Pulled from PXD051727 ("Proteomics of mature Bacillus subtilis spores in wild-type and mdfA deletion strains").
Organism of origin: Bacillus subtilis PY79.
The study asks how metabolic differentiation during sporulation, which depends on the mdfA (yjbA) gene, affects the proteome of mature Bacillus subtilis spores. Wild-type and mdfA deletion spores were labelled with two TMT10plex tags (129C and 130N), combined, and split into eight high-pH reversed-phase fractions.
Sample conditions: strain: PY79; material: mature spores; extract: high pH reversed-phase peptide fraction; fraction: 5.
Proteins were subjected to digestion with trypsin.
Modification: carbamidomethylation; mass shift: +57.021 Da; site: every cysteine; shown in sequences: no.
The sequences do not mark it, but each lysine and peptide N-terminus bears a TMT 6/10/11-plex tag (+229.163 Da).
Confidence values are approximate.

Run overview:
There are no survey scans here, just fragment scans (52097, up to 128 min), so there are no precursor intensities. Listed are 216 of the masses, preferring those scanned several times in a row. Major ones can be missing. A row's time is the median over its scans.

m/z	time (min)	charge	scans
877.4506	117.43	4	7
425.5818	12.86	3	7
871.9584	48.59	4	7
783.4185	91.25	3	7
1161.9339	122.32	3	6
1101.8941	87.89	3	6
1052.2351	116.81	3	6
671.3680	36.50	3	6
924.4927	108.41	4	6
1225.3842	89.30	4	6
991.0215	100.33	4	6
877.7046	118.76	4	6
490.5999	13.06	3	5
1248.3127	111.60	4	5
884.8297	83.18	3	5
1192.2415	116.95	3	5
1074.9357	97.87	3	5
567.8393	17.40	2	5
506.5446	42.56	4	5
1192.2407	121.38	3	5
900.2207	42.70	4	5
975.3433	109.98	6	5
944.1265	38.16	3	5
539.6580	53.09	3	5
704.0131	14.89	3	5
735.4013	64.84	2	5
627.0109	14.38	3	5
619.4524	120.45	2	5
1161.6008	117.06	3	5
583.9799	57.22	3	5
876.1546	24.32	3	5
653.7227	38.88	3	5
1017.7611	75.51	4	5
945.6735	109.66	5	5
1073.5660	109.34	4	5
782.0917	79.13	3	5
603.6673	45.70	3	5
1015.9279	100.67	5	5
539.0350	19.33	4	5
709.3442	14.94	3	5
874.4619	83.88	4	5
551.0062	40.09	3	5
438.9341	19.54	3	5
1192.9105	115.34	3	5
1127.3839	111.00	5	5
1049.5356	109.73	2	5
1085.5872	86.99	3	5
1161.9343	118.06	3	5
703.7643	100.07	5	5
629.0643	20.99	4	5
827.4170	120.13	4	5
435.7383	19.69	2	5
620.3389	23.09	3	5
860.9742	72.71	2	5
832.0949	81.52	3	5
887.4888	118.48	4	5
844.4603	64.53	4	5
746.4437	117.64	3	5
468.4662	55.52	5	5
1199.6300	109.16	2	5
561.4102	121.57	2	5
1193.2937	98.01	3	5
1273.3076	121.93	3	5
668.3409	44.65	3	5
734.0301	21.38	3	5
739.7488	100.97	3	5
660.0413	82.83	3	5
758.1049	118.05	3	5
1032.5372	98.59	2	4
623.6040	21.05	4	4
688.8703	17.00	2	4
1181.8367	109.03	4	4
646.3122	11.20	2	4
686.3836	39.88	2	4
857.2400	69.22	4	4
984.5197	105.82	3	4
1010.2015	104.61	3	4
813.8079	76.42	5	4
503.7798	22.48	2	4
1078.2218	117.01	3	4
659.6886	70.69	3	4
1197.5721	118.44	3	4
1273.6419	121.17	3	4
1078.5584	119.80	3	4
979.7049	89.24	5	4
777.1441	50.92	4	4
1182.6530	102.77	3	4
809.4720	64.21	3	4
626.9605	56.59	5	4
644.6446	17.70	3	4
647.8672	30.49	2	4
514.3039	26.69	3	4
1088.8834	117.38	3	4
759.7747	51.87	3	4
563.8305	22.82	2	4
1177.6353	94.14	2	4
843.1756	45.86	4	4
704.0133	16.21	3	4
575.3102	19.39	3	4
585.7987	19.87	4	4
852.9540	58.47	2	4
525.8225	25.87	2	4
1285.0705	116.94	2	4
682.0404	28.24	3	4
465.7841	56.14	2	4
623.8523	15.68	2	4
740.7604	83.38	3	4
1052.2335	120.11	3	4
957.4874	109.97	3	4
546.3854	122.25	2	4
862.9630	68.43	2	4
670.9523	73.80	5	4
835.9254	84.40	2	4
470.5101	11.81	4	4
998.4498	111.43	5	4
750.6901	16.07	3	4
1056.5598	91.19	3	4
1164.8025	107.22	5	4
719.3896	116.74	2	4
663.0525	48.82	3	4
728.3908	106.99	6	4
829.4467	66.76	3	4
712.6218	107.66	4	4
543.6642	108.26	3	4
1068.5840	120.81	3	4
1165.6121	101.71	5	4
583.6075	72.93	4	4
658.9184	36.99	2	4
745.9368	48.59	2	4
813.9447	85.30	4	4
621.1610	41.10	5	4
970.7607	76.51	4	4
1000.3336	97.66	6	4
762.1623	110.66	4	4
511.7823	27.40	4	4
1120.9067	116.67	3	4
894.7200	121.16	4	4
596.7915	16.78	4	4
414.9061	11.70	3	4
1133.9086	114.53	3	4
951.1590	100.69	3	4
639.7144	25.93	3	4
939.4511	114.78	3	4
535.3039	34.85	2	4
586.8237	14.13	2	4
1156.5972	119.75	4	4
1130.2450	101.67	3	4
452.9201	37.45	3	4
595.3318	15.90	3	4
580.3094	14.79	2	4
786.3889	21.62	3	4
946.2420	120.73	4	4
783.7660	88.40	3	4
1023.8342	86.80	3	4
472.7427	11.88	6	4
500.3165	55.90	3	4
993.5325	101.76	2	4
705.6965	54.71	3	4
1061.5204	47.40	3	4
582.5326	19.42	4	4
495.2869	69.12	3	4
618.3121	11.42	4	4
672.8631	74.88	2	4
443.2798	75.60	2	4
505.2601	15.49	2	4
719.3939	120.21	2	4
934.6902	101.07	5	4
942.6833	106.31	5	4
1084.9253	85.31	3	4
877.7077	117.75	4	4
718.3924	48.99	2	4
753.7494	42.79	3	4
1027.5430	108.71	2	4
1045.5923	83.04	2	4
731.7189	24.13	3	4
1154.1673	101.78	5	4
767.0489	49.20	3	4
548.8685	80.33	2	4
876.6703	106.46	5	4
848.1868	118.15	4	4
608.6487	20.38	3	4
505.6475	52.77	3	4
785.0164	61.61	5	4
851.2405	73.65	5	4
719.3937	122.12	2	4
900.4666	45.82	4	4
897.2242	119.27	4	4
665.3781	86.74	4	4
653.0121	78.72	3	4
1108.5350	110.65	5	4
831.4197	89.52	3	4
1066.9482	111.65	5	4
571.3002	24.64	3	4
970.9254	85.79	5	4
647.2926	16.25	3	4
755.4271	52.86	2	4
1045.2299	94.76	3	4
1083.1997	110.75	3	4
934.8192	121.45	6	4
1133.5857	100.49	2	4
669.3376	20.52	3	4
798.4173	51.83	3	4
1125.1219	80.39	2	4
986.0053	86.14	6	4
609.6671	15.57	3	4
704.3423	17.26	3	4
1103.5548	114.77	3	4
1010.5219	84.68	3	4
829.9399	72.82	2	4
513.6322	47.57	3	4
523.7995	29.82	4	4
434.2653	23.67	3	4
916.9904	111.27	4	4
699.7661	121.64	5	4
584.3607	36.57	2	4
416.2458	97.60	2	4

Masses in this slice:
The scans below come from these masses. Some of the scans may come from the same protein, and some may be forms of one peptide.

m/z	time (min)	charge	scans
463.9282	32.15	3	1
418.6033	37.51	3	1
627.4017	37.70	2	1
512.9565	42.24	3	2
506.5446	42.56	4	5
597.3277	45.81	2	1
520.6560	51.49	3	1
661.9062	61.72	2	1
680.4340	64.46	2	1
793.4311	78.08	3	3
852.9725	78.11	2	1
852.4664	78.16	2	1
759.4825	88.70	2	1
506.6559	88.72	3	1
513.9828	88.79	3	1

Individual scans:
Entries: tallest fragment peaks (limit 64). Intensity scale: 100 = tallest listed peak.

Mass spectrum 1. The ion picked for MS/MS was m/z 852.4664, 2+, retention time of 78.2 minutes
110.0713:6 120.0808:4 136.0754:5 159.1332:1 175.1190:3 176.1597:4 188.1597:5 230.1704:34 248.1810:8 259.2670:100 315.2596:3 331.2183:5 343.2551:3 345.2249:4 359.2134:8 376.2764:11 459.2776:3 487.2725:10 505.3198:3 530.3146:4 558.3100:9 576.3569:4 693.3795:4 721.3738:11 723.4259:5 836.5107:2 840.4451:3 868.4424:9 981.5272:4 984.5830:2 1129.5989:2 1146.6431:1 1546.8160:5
Leading candidate: EQAYFLFAEK
Chance of being right: 0.90
Could also be: n/a
Peak identities:
| m/z | ion |
|---|---|
| 376.28 | y1 +K |
| 505.32 | y2 +E |
| 576.36 | y3 +A |
| 723.43 | y4 +F |
| 836.51 | y5 +L |
| 1146.64 | y7 +YF |
| 359.21 | b1 +E |
| 487.27 | b2 +Q |
| 558.31 | b3 +A |
| 721.37 | b4 +Y |
| 868.44 | b5 +F |
| 981.53 | b6 +L |
| 331.22 | a1 |
| 459.28 | a2 |
| 530.31 | a3 |
| 693.38 | a4 |
| 840.45 | a5 |
| 120.08 | imm. F |
| 136.08 | imm. Y |
| 230.17 | tag ion |

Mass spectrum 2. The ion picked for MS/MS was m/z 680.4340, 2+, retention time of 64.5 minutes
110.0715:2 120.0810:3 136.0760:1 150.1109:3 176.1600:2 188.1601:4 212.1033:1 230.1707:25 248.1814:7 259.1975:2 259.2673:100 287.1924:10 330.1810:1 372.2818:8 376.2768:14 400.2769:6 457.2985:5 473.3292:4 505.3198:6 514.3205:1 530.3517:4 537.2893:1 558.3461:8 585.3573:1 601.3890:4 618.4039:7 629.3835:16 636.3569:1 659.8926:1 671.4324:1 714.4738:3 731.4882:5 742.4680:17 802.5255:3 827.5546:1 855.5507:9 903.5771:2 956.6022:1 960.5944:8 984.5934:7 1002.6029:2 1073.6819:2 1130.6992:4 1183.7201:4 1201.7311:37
Leading candidate: GIGTALLEK
Chance of being right: 0.99
Could also be: n/a
Peak identities:
| m/z | ion |
|---|---|
| 376.28 | y1 +K |
| 505.32 | y2 +E |
| 618.40 | y3 +L |
| 731.49 | y4 +L |
| 802.53 | y5 +A |
| 903.58 | y6 +T |
| 960.59 | y7 +G |
| 1073.68 | y8 +I |
| 287.19 | b1 +G |
| 400.28 | b2 +I |
| 457.30 | b3 +G |
| 558.35 | b4 +T |
| 629.38 | b5 +A |
| 742.47 | b6 +L |
| 855.55 | b7 +L |
| 984.59 | b8 +E |
| 259.20 | a1 |
| 372.28 | a2 |
| 530.35 | a4 |
| 601.39 | a5 |
| 714.47 | a6 |
| 827.55 | a7 |
| 956.60 | a8 |
| 671.43 | prec-H2O++ |
| 230.17 | tag ion |

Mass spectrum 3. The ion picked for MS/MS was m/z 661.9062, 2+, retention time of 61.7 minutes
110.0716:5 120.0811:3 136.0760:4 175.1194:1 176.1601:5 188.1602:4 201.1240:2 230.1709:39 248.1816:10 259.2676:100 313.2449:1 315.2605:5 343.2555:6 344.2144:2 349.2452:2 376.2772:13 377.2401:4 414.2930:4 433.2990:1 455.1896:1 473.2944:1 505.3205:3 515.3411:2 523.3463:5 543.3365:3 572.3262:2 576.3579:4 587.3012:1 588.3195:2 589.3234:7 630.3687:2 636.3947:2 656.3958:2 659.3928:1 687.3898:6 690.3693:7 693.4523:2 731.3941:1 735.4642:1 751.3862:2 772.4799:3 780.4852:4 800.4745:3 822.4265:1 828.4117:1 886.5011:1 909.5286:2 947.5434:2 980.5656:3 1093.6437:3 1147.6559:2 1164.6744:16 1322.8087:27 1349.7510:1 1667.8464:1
Leading candidate: LAESGIFK
Chance of being right: 0.99
Could also be: n/a
Peak identities:
| m/z | ion |
|---|---|
| 376.28 | y1 +K |
| 523.35 | y2 +F |
| 693.45 | y4 +GI |
| 780.49 | y5 +S |
| 909.53 | y6 +E |
| 980.57 | y7 +A |
| 343.26 | b1 +L |
| 414.29 | b2 +A |
| 543.34 | b3 +E |
| 630.37 | b4 +S |
| 687.39 | b5 +G |
| 800.47 | b6 +I |
| 947.54 | b7 +F |
| 315.26 | a1 |
| 515.34 | a3 |
| 659.39 | a5 |
| 772.48 | a6 |
| 1322.81 | prec |
| 120.08 | imm. F |
| 230.17 | tag ion |

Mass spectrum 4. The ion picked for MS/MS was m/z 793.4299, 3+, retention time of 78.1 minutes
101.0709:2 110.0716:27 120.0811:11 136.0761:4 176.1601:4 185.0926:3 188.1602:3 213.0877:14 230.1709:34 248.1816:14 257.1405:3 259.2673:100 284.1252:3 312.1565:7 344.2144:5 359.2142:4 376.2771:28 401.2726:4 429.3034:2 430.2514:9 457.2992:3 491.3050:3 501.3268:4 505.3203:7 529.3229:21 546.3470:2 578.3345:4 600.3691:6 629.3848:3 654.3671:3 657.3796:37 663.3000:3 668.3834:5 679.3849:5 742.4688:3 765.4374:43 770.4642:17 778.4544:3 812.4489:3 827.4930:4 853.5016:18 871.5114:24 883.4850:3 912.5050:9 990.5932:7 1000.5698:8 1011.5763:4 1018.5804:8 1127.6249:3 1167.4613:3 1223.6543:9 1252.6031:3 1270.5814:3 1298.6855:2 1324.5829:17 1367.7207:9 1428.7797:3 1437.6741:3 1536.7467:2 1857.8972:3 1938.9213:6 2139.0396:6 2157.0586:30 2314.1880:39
Leading candidate: EAVQITFHPDVFPYEK
Chance of being right: 0.99
Could also be: n/a
Peak identities:
| m/z | ion |
|---|---|
| 376.28 | y1 +K |
| 505.32 | y2 +E |
| 668.38 | y3 +Y |
| 765.44 | y4 +P |
| 912.51 | y5 +F |
| 1011.58 | y6 +V |
| 1223.65 | y8 +PD |
| 359.21 | b1 +E |
| 430.25 | b2 +A |
| 529.32 | b3 +V |
| 657.38 | b4 +Q |
| 770.46 | b5 +I |
| 871.51 | b6 +T |
| 1018.58 | b7 +F |
| 1367.72 | b10 +HPD |
| 853.50 | b6-H2O |
| 1000.57 | b7-H2O |
| 501.33 | a3 |
| 629.38 | a4 |
| 742.47 | a5 |
| 185.09 | internal PD-CO |
| 213.09 | internal PD |
| 312.16 | internal PDV |
| 101.07 | imm. Q |
| 110.07 | imm. H |
| 120.08 | imm. F |
| 136.08 | imm. Y |
| 230.17 | tag ion |

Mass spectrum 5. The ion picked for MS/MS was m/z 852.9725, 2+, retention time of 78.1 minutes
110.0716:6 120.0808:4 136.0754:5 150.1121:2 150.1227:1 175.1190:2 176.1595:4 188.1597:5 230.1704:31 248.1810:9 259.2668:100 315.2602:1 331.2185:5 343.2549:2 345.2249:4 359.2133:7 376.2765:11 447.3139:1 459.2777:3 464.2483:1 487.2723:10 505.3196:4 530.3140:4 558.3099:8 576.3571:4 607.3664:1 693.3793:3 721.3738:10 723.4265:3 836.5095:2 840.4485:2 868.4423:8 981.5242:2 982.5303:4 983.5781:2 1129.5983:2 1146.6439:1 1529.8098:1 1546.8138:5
Leading candidate: EQAYFLFAEK with an M+1 precursor
Chance of being right: 0.99
Could also be: n/a
Peak identities:
| m/z | ion |
|---|---|
| 376.28 | y1 +K |
| 505.32 | y2 +E |
| 576.36 | y3 +A |
| 723.43 | y4 +F |
| 836.51 | y5 +L |
| 983.58 | y6 +F |
| 1146.64 | y7 +Y |
| 359.21 | b1 +E |
| 487.27 | b2 +Q |
| 558.31 | b3 +A |
| 721.37 | b4 +Y |
| 868.44 | b5 +F |
| 981.52 | b6 +L |
| 331.22 | a1 |
| 459.28 | a2 |
| 530.31 | a3 |
| 693.38 | a4 |
| 840.45 | a5 |
| 120.08 | imm. F |
| 136.08 | imm. Y |
| 230.17 | tag ion |
| 982.53 | b6 isotope |

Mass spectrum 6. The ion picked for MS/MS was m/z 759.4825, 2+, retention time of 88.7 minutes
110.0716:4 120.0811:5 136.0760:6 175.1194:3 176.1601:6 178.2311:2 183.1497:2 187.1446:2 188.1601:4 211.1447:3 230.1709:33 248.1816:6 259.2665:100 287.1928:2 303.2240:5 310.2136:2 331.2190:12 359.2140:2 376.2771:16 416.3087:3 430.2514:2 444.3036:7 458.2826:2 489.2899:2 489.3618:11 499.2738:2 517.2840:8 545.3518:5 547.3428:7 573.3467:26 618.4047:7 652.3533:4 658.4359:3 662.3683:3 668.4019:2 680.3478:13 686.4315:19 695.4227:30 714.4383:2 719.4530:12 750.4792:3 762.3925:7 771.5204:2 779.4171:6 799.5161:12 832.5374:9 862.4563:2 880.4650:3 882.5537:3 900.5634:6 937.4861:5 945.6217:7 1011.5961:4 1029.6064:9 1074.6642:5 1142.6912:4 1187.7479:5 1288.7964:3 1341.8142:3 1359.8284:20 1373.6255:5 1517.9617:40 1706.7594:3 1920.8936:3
Leading candidate: TLELLTELK
Chance of being right: 0.99
Could also be: n/a
Peak identities:
| m/z | ion |
|---|---|
| 376.28 | y1 +K |
| 489.36 | y2 +L |
| 618.40 | y3 +E |
| 719.45 | y4 +T |
| 832.54 | y5 +L |
| 945.62 | y6 +L |
| 1074.66 | y7 +E |
| 1187.75 | y8 +L |
| 331.22 | b1 +T |
| 444.30 | b2 +L |
| 573.35 | b3 +E |
| 686.43 | b4 +L |
| 799.52 | b5 +L |
| 900.56 | b6 +T |
| 1029.61 | b7 +E |
| 1142.69 | b8 +L |
| 882.55 | b6-H2O |
| 1011.60 | b7-H2O |
| 303.22 | a1 |
| 416.31 | a2 |
| 545.35 | a3 |
| 658.44 | a4 |
| 771.52 | a5 |
| 750.48 | prec-H2O++ |
| 1517.96 | prec |
| 230.17 | tag ion |

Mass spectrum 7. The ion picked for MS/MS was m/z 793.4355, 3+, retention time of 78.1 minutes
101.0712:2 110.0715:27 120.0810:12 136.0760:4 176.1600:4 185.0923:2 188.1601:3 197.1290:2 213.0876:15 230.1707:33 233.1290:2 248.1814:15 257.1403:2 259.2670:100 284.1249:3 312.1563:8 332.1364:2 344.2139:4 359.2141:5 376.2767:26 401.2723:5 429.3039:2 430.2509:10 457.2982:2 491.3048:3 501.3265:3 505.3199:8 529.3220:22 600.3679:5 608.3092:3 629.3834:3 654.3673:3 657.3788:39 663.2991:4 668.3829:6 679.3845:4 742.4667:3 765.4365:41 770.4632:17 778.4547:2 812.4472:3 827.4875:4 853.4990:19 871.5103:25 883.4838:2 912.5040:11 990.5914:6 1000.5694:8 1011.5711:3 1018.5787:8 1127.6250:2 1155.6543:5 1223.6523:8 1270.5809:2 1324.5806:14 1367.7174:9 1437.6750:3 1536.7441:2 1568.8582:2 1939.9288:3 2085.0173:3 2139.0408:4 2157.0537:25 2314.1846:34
Same precursor as scan 4 and at about the same time. Shared peaks include that scan's b10, y1, y2, y3, y4, y5, y6 and y8.
Leading candidate: EAVQITFHPDVFPYEK
Chance of being right: 0.90
Could also be: n/a
Peak identities:
| m/z | ion |
|---|---|
| 376.28 | y1 +K |
| 505.32 | y2 +E |
| 668.38 | y3 +Y |
| 765.44 | y4 +P |
| 912.50 | y5 +F |
| 1011.57 | y6 +V |
| 1223.65 | y8 +PD |
| 359.21 | b1 +E |
| 430.25 | b2 +A |
| 529.32 | b3 +V |
| 657.38 | b4 +Q |
| 770.46 | b5 +I |
| 871.51 | b6 +T |
| 1018.58 | b7 +F |
| 1367.72 | b10 +HPD |
| 853.50 | b6-H2O |
| 1000.57 | b7-H2O |
| 501.33 | a3 |
| 629.38 | a4 |
| 742.47 | a5 |
| 990.59 | a7 |
| 185.09 | internal PD-CO |
| 213.09 | internal PD |
| 312.16 | internal PDV |
| 101.07 | imm. Q |
| 110.07 | imm. H |
| 120.08 | imm. F |
| 136.08 | imm. Y |
| 230.17 | tag ion |

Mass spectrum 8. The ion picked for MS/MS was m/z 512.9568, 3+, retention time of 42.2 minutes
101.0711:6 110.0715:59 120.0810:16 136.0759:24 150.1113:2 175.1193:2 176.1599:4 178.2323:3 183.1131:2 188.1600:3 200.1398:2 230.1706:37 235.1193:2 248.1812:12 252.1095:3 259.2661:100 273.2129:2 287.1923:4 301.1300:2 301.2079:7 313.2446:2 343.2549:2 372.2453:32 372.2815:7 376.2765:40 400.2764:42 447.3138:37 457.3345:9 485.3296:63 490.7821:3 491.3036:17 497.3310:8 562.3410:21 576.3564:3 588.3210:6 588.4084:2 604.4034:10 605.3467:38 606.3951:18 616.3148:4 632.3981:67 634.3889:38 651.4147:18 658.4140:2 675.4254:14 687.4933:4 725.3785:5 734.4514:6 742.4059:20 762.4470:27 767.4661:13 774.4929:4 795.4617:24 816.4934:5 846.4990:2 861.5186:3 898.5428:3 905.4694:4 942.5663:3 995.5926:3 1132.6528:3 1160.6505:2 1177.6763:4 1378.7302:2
Leading candidate: AAIFYHNDK
Chance of being right: 0.99
Could also be: n/a
Peak identities:
| m/z | ion |
|---|---|
| 376.28 | y1 +K |
| 491.30 | y2 +D |
| 605.35 | y3 +N |
| 742.41 | y4 +H |
| 905.47 | y5 +Y |
| 301.21 | b1 +A |
| 372.25 | b2 +A |
| 485.33 | b3 +I |
| 632.40 | b4 +F |
| 795.46 | b5 +Y |
| 588.32 | y3-NH3 |
| 725.38 | y4-NH3 |
| 273.21 | a1 |
| 457.33 | a3 |
| 604.40 | a4 |
| 767.47 | a5 |
| 252.11 | internal HN |
| 301.13 | internal YH |
| 110.07 | imm. H |
| 120.08 | imm. F |
| 136.08 | imm. Y |
| 230.17 | tag ion |

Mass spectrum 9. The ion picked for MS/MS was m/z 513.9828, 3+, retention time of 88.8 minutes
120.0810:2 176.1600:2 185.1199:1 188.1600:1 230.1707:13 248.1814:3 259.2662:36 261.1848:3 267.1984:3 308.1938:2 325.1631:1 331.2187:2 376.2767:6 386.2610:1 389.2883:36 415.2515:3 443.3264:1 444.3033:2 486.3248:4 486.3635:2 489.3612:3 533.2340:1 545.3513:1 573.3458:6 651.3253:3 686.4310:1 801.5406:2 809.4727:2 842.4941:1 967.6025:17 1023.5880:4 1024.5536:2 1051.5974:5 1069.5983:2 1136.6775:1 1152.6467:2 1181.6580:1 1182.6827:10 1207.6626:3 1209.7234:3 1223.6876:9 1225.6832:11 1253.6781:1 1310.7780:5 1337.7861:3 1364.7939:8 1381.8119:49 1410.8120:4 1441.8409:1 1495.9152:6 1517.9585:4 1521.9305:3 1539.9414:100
Leading candidate: TLELLTELK with a sodium ion in place of a proton (+21.982 Da); the site is not settled
Chance of being right: 0.40
Could also be: n/a
Peak identities:
| m/z | ion |
|---|---|
| 376.28 | y1 +K |
| 489.36 | y2 +L |
| 967.60 | y6 |
| 1209.72 | y8 +LE |
| 331.22 | b1 +T |
| 444.30 | b2 +L |
| 573.35 | b3 +E |
| 686.43 | b4 +L |
| 1051.60 | b7 +LTE(na) |
| 545.35 | a3 |
| 1023.59 | a7 |
| 1539.94 | prec |
| 230.17 | tag ion |

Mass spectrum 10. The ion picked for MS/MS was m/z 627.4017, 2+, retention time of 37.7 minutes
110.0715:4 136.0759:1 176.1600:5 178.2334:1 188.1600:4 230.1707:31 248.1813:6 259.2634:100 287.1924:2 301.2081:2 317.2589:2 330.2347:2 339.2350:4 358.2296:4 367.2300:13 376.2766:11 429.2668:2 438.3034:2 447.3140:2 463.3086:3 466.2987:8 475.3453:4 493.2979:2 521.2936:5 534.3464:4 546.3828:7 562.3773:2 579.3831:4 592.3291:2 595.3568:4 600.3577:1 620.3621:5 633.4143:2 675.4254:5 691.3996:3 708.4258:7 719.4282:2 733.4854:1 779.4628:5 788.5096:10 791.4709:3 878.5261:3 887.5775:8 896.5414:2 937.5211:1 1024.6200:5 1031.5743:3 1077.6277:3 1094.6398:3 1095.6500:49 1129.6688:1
Leading candidate: HVLEAVK
Chance of being right: 0.99
Could also be: n/a
Peak identities:
| m/z | ion |
|---|---|
| 376.28 | y1 +K |
| 475.35 | y2 +V |
| 546.38 | y3 +A |
| 675.43 | y4 +E |
| 788.51 | y5 +L |
| 887.58 | y6 +V |
| 367.23 | b1 +H |
| 466.30 | b2 +V |
| 579.38 | b3 +L |
| 708.43 | b4 +E |
| 779.46 | b5 +A |
| 878.53 | b6 +V |
| 339.24 | a1 |
| 438.30 | a2 |
| 110.07 | imm. H |
| 230.17 | tag ion |

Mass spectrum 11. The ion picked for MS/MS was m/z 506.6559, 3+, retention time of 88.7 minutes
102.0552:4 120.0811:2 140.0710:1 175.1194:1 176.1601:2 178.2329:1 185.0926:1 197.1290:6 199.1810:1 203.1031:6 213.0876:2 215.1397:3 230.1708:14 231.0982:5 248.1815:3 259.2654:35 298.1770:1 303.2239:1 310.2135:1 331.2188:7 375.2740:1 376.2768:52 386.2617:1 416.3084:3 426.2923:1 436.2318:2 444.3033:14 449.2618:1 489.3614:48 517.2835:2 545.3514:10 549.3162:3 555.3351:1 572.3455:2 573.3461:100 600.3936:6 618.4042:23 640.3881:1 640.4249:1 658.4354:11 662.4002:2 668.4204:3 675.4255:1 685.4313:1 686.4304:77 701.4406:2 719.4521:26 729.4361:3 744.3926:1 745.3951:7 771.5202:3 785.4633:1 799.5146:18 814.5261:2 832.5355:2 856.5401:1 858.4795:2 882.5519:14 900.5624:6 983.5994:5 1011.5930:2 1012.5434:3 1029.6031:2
The same neutral mass as scan 6, at another charge and at about the same time. Shared peaks include that scan's b5, b6, b7, y1, y2, y3, y4 and y5.
Leading candidate: TLELLTELK
Chance of being right: 0.99
Could also be: n/a
Peak identities:
| m/z | ion |
|---|---|
| 376.28 | y1 +K |
| 489.36 | y2 +L |
| 618.40 | y3 +E |
| 719.45 | y4 +T |
| 832.54 | y5 +L |
| 331.22 | b1 +T |
| 444.30 | b2 +L |
| 573.35 | b3 +E |
| 686.43 | b4 +L |
| 799.51 | b5 +L |
| 900.56 | b6 +T |
| 1029.60 | b7 +E |
| 600.39 | y3-H2O |
| 701.44 | y4-H2O |
| 814.53 | y5-H2O |
| 426.29 | b2-H2O |
| 555.34 | b3-H2O |
| 668.42 | b4-H2O |
| 882.55 | b6-H2O |
| 1011.59 | b7-H2O |
| 303.22 | a1 |
| 416.31 | a2 |
| 545.35 | a3 |
| 658.44 | a4 |
| 771.52 | a5 |
| 197.13 | internal LT-H2O |
| 203.10 | internal TE-CO |
| 213.09 | internal TE-H2O |
| 215.14 | internal LT |
| 231.10 | internal TE |
| 102.06 | imm. E |
| 230.17 | tag ion |
Another precursor seems to contribute: TADLDILLFNR/3 at m/z 507.29, with y1 175.12, y3 436.23, b3 517.28, y4 549.32, y5 662.40, b5 745.40, b6 858.48

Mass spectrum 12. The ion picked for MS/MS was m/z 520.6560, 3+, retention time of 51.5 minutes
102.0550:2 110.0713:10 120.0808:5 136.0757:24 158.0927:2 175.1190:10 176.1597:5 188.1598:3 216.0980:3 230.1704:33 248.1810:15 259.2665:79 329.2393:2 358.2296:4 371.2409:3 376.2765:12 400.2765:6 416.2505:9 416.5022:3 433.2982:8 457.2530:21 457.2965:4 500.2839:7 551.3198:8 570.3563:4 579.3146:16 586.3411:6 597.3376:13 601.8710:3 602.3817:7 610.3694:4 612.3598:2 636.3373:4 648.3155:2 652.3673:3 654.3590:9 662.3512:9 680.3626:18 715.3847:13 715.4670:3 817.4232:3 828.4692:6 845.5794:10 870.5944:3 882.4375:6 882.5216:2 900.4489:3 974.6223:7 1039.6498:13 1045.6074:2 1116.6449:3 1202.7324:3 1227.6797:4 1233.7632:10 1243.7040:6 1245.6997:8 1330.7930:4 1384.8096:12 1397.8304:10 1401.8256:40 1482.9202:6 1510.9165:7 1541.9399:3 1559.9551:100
Leading candidate: QVEELLSKR
Chance of being right: 0.90
Could also be: n/a
Peak identities:
| m/z | ion |
|---|---|
| 175.12 | y1 +R |
| 845.58 | y5 |
| 974.62 | y6 +E |
| 1202.73 | y8 +VE |
| 601.87 | y8++ |
| 358.23 | b1 +Q |
| 457.30 | b2 +V |
| 586.34 | b3 +E |
| 715.38 | b4 +E |
| 828.47 | b5 +L |
| 158.09 | y1-NH3 |
| 602.38 | y3-NH3 |
| 715.47 | y4-NH3 |
| 1559.96 | prec |
| 102.06 | imm. E |
| 230.17 | tag ion |

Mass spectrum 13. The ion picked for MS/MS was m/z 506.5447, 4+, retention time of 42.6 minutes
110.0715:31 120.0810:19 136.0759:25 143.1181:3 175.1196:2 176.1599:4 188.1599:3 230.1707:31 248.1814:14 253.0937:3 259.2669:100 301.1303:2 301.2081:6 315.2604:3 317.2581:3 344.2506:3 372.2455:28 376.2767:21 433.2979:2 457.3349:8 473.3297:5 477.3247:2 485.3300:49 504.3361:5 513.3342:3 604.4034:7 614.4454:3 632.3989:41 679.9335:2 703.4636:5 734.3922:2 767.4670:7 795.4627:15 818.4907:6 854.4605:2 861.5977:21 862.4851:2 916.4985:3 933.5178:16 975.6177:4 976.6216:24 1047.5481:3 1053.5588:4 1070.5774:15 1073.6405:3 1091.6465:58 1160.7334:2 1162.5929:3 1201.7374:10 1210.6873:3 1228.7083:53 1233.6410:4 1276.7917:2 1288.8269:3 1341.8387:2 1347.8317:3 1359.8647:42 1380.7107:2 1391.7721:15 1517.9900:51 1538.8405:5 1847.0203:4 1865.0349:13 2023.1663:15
Against scan 8, the neutral mass is about 486.30 Da heavier. The peaks in common include scan 8's b1, b2, b3, b4, b5 and y1. Moved by the same mass: that scan's y3 to 1091.65 (y5 here), y4 to 1228.71 (y6 here), y5 to 1391.77 (y7 here).
Leading candidate: AAIFYHN(deam)DKQK
Chance of being right: 0.99
Could also be: n/a
Peak identities:
| m/z | ion |
|---|---|
| 376.28 | y1 +K |
| 504.34 | y2 +Q |
| 861.60 | y3 +K |
| 976.62 | y4 +D |
| 1091.65 | y5 +N(deam) |
| 1228.71 | y6 +H |
| 1391.77 | y7 +Y |
| 1538.84 | y8 +F |
| 301.21 | b1 +A |
| 372.25 | b2 +A |
| 485.33 | b3 +I |
| 632.40 | b4 +F |
| 795.46 | b5 +Y |
| 1047.55 | b7 +HN(deam) |
| 1073.64 | y5-H2O |
| 1210.69 | y6-H2O |
| 344.25 | a2 |
| 457.33 | a3 |
| 604.40 | a4 |
| 767.47 | a5 |
| 2023.17 | prec |
| 253.09 | internal HN(deam) |
| 301.13 | internal YH |
| 110.07 | imm. H |
| 120.08 | imm. F |
| 136.08 | imm. Y |
| 230.17 | tag ion |

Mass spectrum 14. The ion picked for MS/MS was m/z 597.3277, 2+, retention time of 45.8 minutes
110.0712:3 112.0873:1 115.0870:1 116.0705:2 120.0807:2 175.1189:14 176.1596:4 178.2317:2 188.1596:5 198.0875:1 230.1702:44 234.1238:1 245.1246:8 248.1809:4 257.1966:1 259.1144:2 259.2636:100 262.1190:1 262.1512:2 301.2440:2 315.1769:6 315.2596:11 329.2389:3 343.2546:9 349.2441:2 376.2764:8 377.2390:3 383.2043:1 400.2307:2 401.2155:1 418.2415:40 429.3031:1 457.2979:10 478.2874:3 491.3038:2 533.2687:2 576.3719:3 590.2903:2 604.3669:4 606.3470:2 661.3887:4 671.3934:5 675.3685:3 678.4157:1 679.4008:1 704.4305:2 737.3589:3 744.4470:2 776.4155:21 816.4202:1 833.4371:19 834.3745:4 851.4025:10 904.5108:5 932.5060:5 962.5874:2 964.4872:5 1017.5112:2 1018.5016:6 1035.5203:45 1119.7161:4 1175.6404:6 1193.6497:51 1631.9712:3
Leading candidate: INFGDGVSR
Chance of being right: 0.99
Could also be: n/a
Peak identities:
| m/z | ion |
|---|---|
| 175.12 | y1 +R |
| 262.15 | y2 +S |
| 418.24 | y4 +GV |
| 533.27 | y5 +D |
| 590.29 | y6 +G |
| 737.36 | y7 +F |
| 851.40 | y8 +N |
| 343.25 | b1 +I |
| 457.30 | b2 +N |
| 604.37 | b3 +F |
| 661.39 | b4 +G |
| 776.42 | b5 +D |
| 833.44 | b6 +G |
| 932.51 | b7 +V |
| 245.12 | y2-NH3 |
| 400.23 | y4-H2O |
| 401.22 | y4-NH3 |
| 834.37 | y8-NH3 |
| 315.26 | a1 |
| 429.30 | a2 |
| 576.37 | a3 |
| 904.51 | a7 |
| 1193.65 | prec |
| 112.09 | imm. R-NH3 |
| 120.08 | imm. F |
| 230.17 | tag ion |

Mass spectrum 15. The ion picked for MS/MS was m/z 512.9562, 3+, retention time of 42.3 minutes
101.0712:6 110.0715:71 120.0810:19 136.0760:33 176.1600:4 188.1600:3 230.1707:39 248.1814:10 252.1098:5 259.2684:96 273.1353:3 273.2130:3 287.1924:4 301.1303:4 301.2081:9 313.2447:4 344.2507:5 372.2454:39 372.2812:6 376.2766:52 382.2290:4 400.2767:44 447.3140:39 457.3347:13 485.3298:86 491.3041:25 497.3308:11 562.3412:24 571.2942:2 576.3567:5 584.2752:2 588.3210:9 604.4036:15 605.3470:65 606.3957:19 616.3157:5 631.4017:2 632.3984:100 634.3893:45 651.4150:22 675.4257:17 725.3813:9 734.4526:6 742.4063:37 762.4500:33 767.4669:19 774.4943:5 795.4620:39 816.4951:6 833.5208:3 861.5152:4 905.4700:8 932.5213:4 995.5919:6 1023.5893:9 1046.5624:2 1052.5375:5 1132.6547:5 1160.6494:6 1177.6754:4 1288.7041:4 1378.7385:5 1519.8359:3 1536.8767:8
Same precursor as scan 8 and at about the same time. Recurring here: that scan's b3, b4, b5, y1, y2, y3, y4 and y5.
Leading candidate: AAIFYHNDK
Chance of being right: 0.99
Could also be: n/a
Peak identities:
| m/z | ion |
|---|---|
| 376.28 | y1 +K |
| 491.30 | y2 +D |
| 605.35 | y3 +N |
| 742.41 | y4 +H |
| 905.47 | y5 +Y |
| 1052.54 | y6 +F |
| 301.21 | b1 +A |
| 372.25 | b2 +A |
| 485.33 | b3 +I |
| 632.40 | b4 +F |
| 795.46 | b5 +Y |
| 932.52 | b6 +H |
| 1046.56 | b7 +N |
| 588.32 | y3-NH3 |
| 725.38 | y4-NH3 |
| 273.21 | a1 |
| 344.25 | a2 |
| 457.33 | a3 |
| 604.40 | a4 |
| 767.47 | a5 |
| 252.11 | internal HN |
| 273.14 | internal YH-CO |
| 301.13 | internal YH |
| 110.07 | imm. H |
| 120.08 | imm. F |
| 136.08 | imm. Y |
| 230.17 | tag ion |

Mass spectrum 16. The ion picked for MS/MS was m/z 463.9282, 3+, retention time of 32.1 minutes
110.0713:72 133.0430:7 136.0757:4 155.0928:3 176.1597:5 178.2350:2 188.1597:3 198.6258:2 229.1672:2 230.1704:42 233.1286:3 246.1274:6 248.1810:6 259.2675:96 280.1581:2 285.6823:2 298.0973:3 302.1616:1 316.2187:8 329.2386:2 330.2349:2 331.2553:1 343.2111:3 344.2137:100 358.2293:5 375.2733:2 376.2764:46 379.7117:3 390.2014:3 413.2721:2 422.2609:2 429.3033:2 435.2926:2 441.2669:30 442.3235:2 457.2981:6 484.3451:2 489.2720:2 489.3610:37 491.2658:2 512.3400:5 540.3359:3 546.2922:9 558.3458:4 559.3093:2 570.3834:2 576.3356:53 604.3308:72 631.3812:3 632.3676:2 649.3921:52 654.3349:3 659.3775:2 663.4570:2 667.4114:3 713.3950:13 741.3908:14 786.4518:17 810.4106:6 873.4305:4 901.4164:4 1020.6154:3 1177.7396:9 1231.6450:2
Leading candidate: NPYHCLK
Chance of being right: 0.99
Could also be: n/a
Peak identities:
| m/z | ion |
|---|---|
| 376.28 | y1 +K |
| 489.36 | y2 +L |
| 649.39 | y3 +C |
| 786.45 | y4 +H |
| 344.21 | b1 +N |
| 441.27 | b2 +P |
| 604.33 | b3 +Y |
| 741.39 | b4 +H |
| 901.42 | b5 +C |
| 631.38 | y3-H2O |
| 632.37 | y3-NH3 |
| 316.22 | a1 |
| 413.27 | a2 |
| 576.34 | a3 |
| 713.40 | a4 |
| 873.43 | a5 |
| 298.10 | internal HC |
| 110.07 | imm. H |
| 133.04 | imm. C(cam) |
| 136.08 | imm. Y |
| 230.17 | tag ion |

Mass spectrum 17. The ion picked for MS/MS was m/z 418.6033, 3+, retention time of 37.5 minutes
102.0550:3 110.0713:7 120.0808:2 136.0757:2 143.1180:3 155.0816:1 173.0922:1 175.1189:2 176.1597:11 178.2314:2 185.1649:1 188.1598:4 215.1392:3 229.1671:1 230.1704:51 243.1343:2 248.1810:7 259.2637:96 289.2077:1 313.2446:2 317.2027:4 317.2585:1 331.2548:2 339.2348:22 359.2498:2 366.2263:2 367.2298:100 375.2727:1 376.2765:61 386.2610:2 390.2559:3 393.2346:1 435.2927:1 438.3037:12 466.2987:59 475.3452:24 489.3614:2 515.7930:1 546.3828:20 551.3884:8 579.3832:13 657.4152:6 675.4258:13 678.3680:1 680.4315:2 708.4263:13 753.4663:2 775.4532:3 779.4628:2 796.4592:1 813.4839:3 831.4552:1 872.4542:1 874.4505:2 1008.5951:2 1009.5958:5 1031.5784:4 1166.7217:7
The same neutral mass as scan 10, at another charge and at about the same time. The peaks in common include scan 10's b2, b3, b4, b5, y1, y2, y3 and y4.
Leading candidate: HVLEAVK
Chance of being right: 0.99
Could also be: n/a
Peak identities:
| m/z | ion |
|---|---|
| 376.28 | y1 +K |
| 475.35 | y2 +V |
| 546.38 | y3 +A |
| 675.43 | y4 +E |
| 367.23 | b1 +H |
| 466.30 | b2 +V |
| 579.38 | b3 +L |
| 708.43 | b4 +E |
| 779.46 | b5 +A |
| 359.25 | y1-NH3 |
| 657.42 | y4-H2O |
| 339.23 | a1 |
| 438.30 | a2 |
| 551.39 | a3 |
| 680.43 | a4 |
| 215.14 | internal LE-CO |
| 243.13 | internal LE |
| 102.06 | imm. E |
| 110.07 | imm. H |
| 230.17 | tag ion |

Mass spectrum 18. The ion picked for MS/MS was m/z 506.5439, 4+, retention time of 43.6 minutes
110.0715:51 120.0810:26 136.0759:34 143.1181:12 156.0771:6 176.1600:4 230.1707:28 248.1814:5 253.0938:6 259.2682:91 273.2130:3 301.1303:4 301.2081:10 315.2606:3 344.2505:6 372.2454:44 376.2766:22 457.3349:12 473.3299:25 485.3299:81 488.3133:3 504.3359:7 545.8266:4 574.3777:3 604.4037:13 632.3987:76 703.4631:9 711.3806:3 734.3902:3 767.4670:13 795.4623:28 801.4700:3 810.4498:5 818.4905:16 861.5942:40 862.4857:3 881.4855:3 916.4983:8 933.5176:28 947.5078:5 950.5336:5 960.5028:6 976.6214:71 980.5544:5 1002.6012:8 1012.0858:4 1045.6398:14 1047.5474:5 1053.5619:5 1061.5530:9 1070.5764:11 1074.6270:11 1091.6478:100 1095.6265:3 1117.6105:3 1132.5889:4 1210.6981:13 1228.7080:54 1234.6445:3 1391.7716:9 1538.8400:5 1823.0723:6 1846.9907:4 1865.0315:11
Same precursor as scan 13. The peaks in common include that scan's y1, y2, y3, y4, y5, y6, y7 and y8.
Leading candidate: AAIFYHN(deam)DKQK
Chance of being right: 0.99
Could also be: n/a
Peak identities:
| m/z | ion |
|---|---|
| 376.28 | y1 +K |
| 504.34 | y2 +Q |
| 861.59 | y3 +K |
| 976.62 | y4 +D |
| 1091.65 | y5 +N(deam) |
| 1228.71 | y6 +H |
| 1391.77 | y7 +Y |
| 1538.84 | y8 +F |
| 301.21 | b1 +A |
| 372.25 | b2 +A |
| 485.33 | b3 +I |
| 632.40 | b4 +F |
| 795.46 | b5 +Y |
| 1047.55 | b7 +HN(deam) |
| 1074.63 | y5-NH3 |
| 1210.70 | y6-H2O |
| 273.21 | a1 |
| 344.25 | a2 |
| 457.33 | a3 |
| 604.40 | a4 |
| 767.47 | a5 |
| 1012.09 | prec++ |
| 253.09 | internal HN(deam) |
| 301.13 | internal YH |
| 110.07 | imm. H |
| 120.08 | imm. F |
| 136.08 | imm. Y |
| 230.17 | tag ion |

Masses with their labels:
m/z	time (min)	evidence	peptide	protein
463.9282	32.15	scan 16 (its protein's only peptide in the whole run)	NPYHCLK	yutJ (rests on one peptide)
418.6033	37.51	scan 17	HVLEAVK	yjcH
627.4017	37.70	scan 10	HVLEAVK	yjcH
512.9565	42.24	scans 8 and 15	AAIFYHNDK	msrA
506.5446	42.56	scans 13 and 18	AAIFYHN(deam)DKQK	msrA
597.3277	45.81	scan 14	INFGDGVSR	fur
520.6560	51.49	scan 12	QVEELLSKR	yjcH
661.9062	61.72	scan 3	LAESGIFK	msrA
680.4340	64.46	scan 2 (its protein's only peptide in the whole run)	GIGTALLEK	yxbD (rests on one peptide)
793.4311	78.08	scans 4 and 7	EAVQITFHPDVFPYEK	msrA
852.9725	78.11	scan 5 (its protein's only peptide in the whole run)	EQAYFLFAEK with an M+1 precursor	yxkF (rests on one peptide)
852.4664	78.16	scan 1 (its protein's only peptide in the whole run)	EQAYFLFAEK	yxkF (rests on one peptide)
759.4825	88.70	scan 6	TLELLTELK	fur
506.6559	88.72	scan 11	TLELLTELK	fur
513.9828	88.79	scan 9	TLELLTELK with a sodium ion in place of a proton (+21.982 Da) (unlocalised) (only a guess)	fur, if the peptide is right

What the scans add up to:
- Scans 3, 4, 7, 8, 13, 15 and 18: 4 peptides of Peptide methionine sulfoxide reductase MsrA (msrA, P54154). These scans cover residues 57-72, 99-109 and 119-126 of its 177 residues.
- Scans 6, 11 and 14: 2 peptides of Ferric uptake regulation protein (fur, P54574). These scans cover residues 62-70 and 75-83 of its 149 residues. Scan 9 may belong here too.
- Scans 10, 12 and 17: 2 peptides of Uncharacterized protein YjcH (yjcH, O31630). These scans cover residues 58-66 and 159-165 of its 240 residues.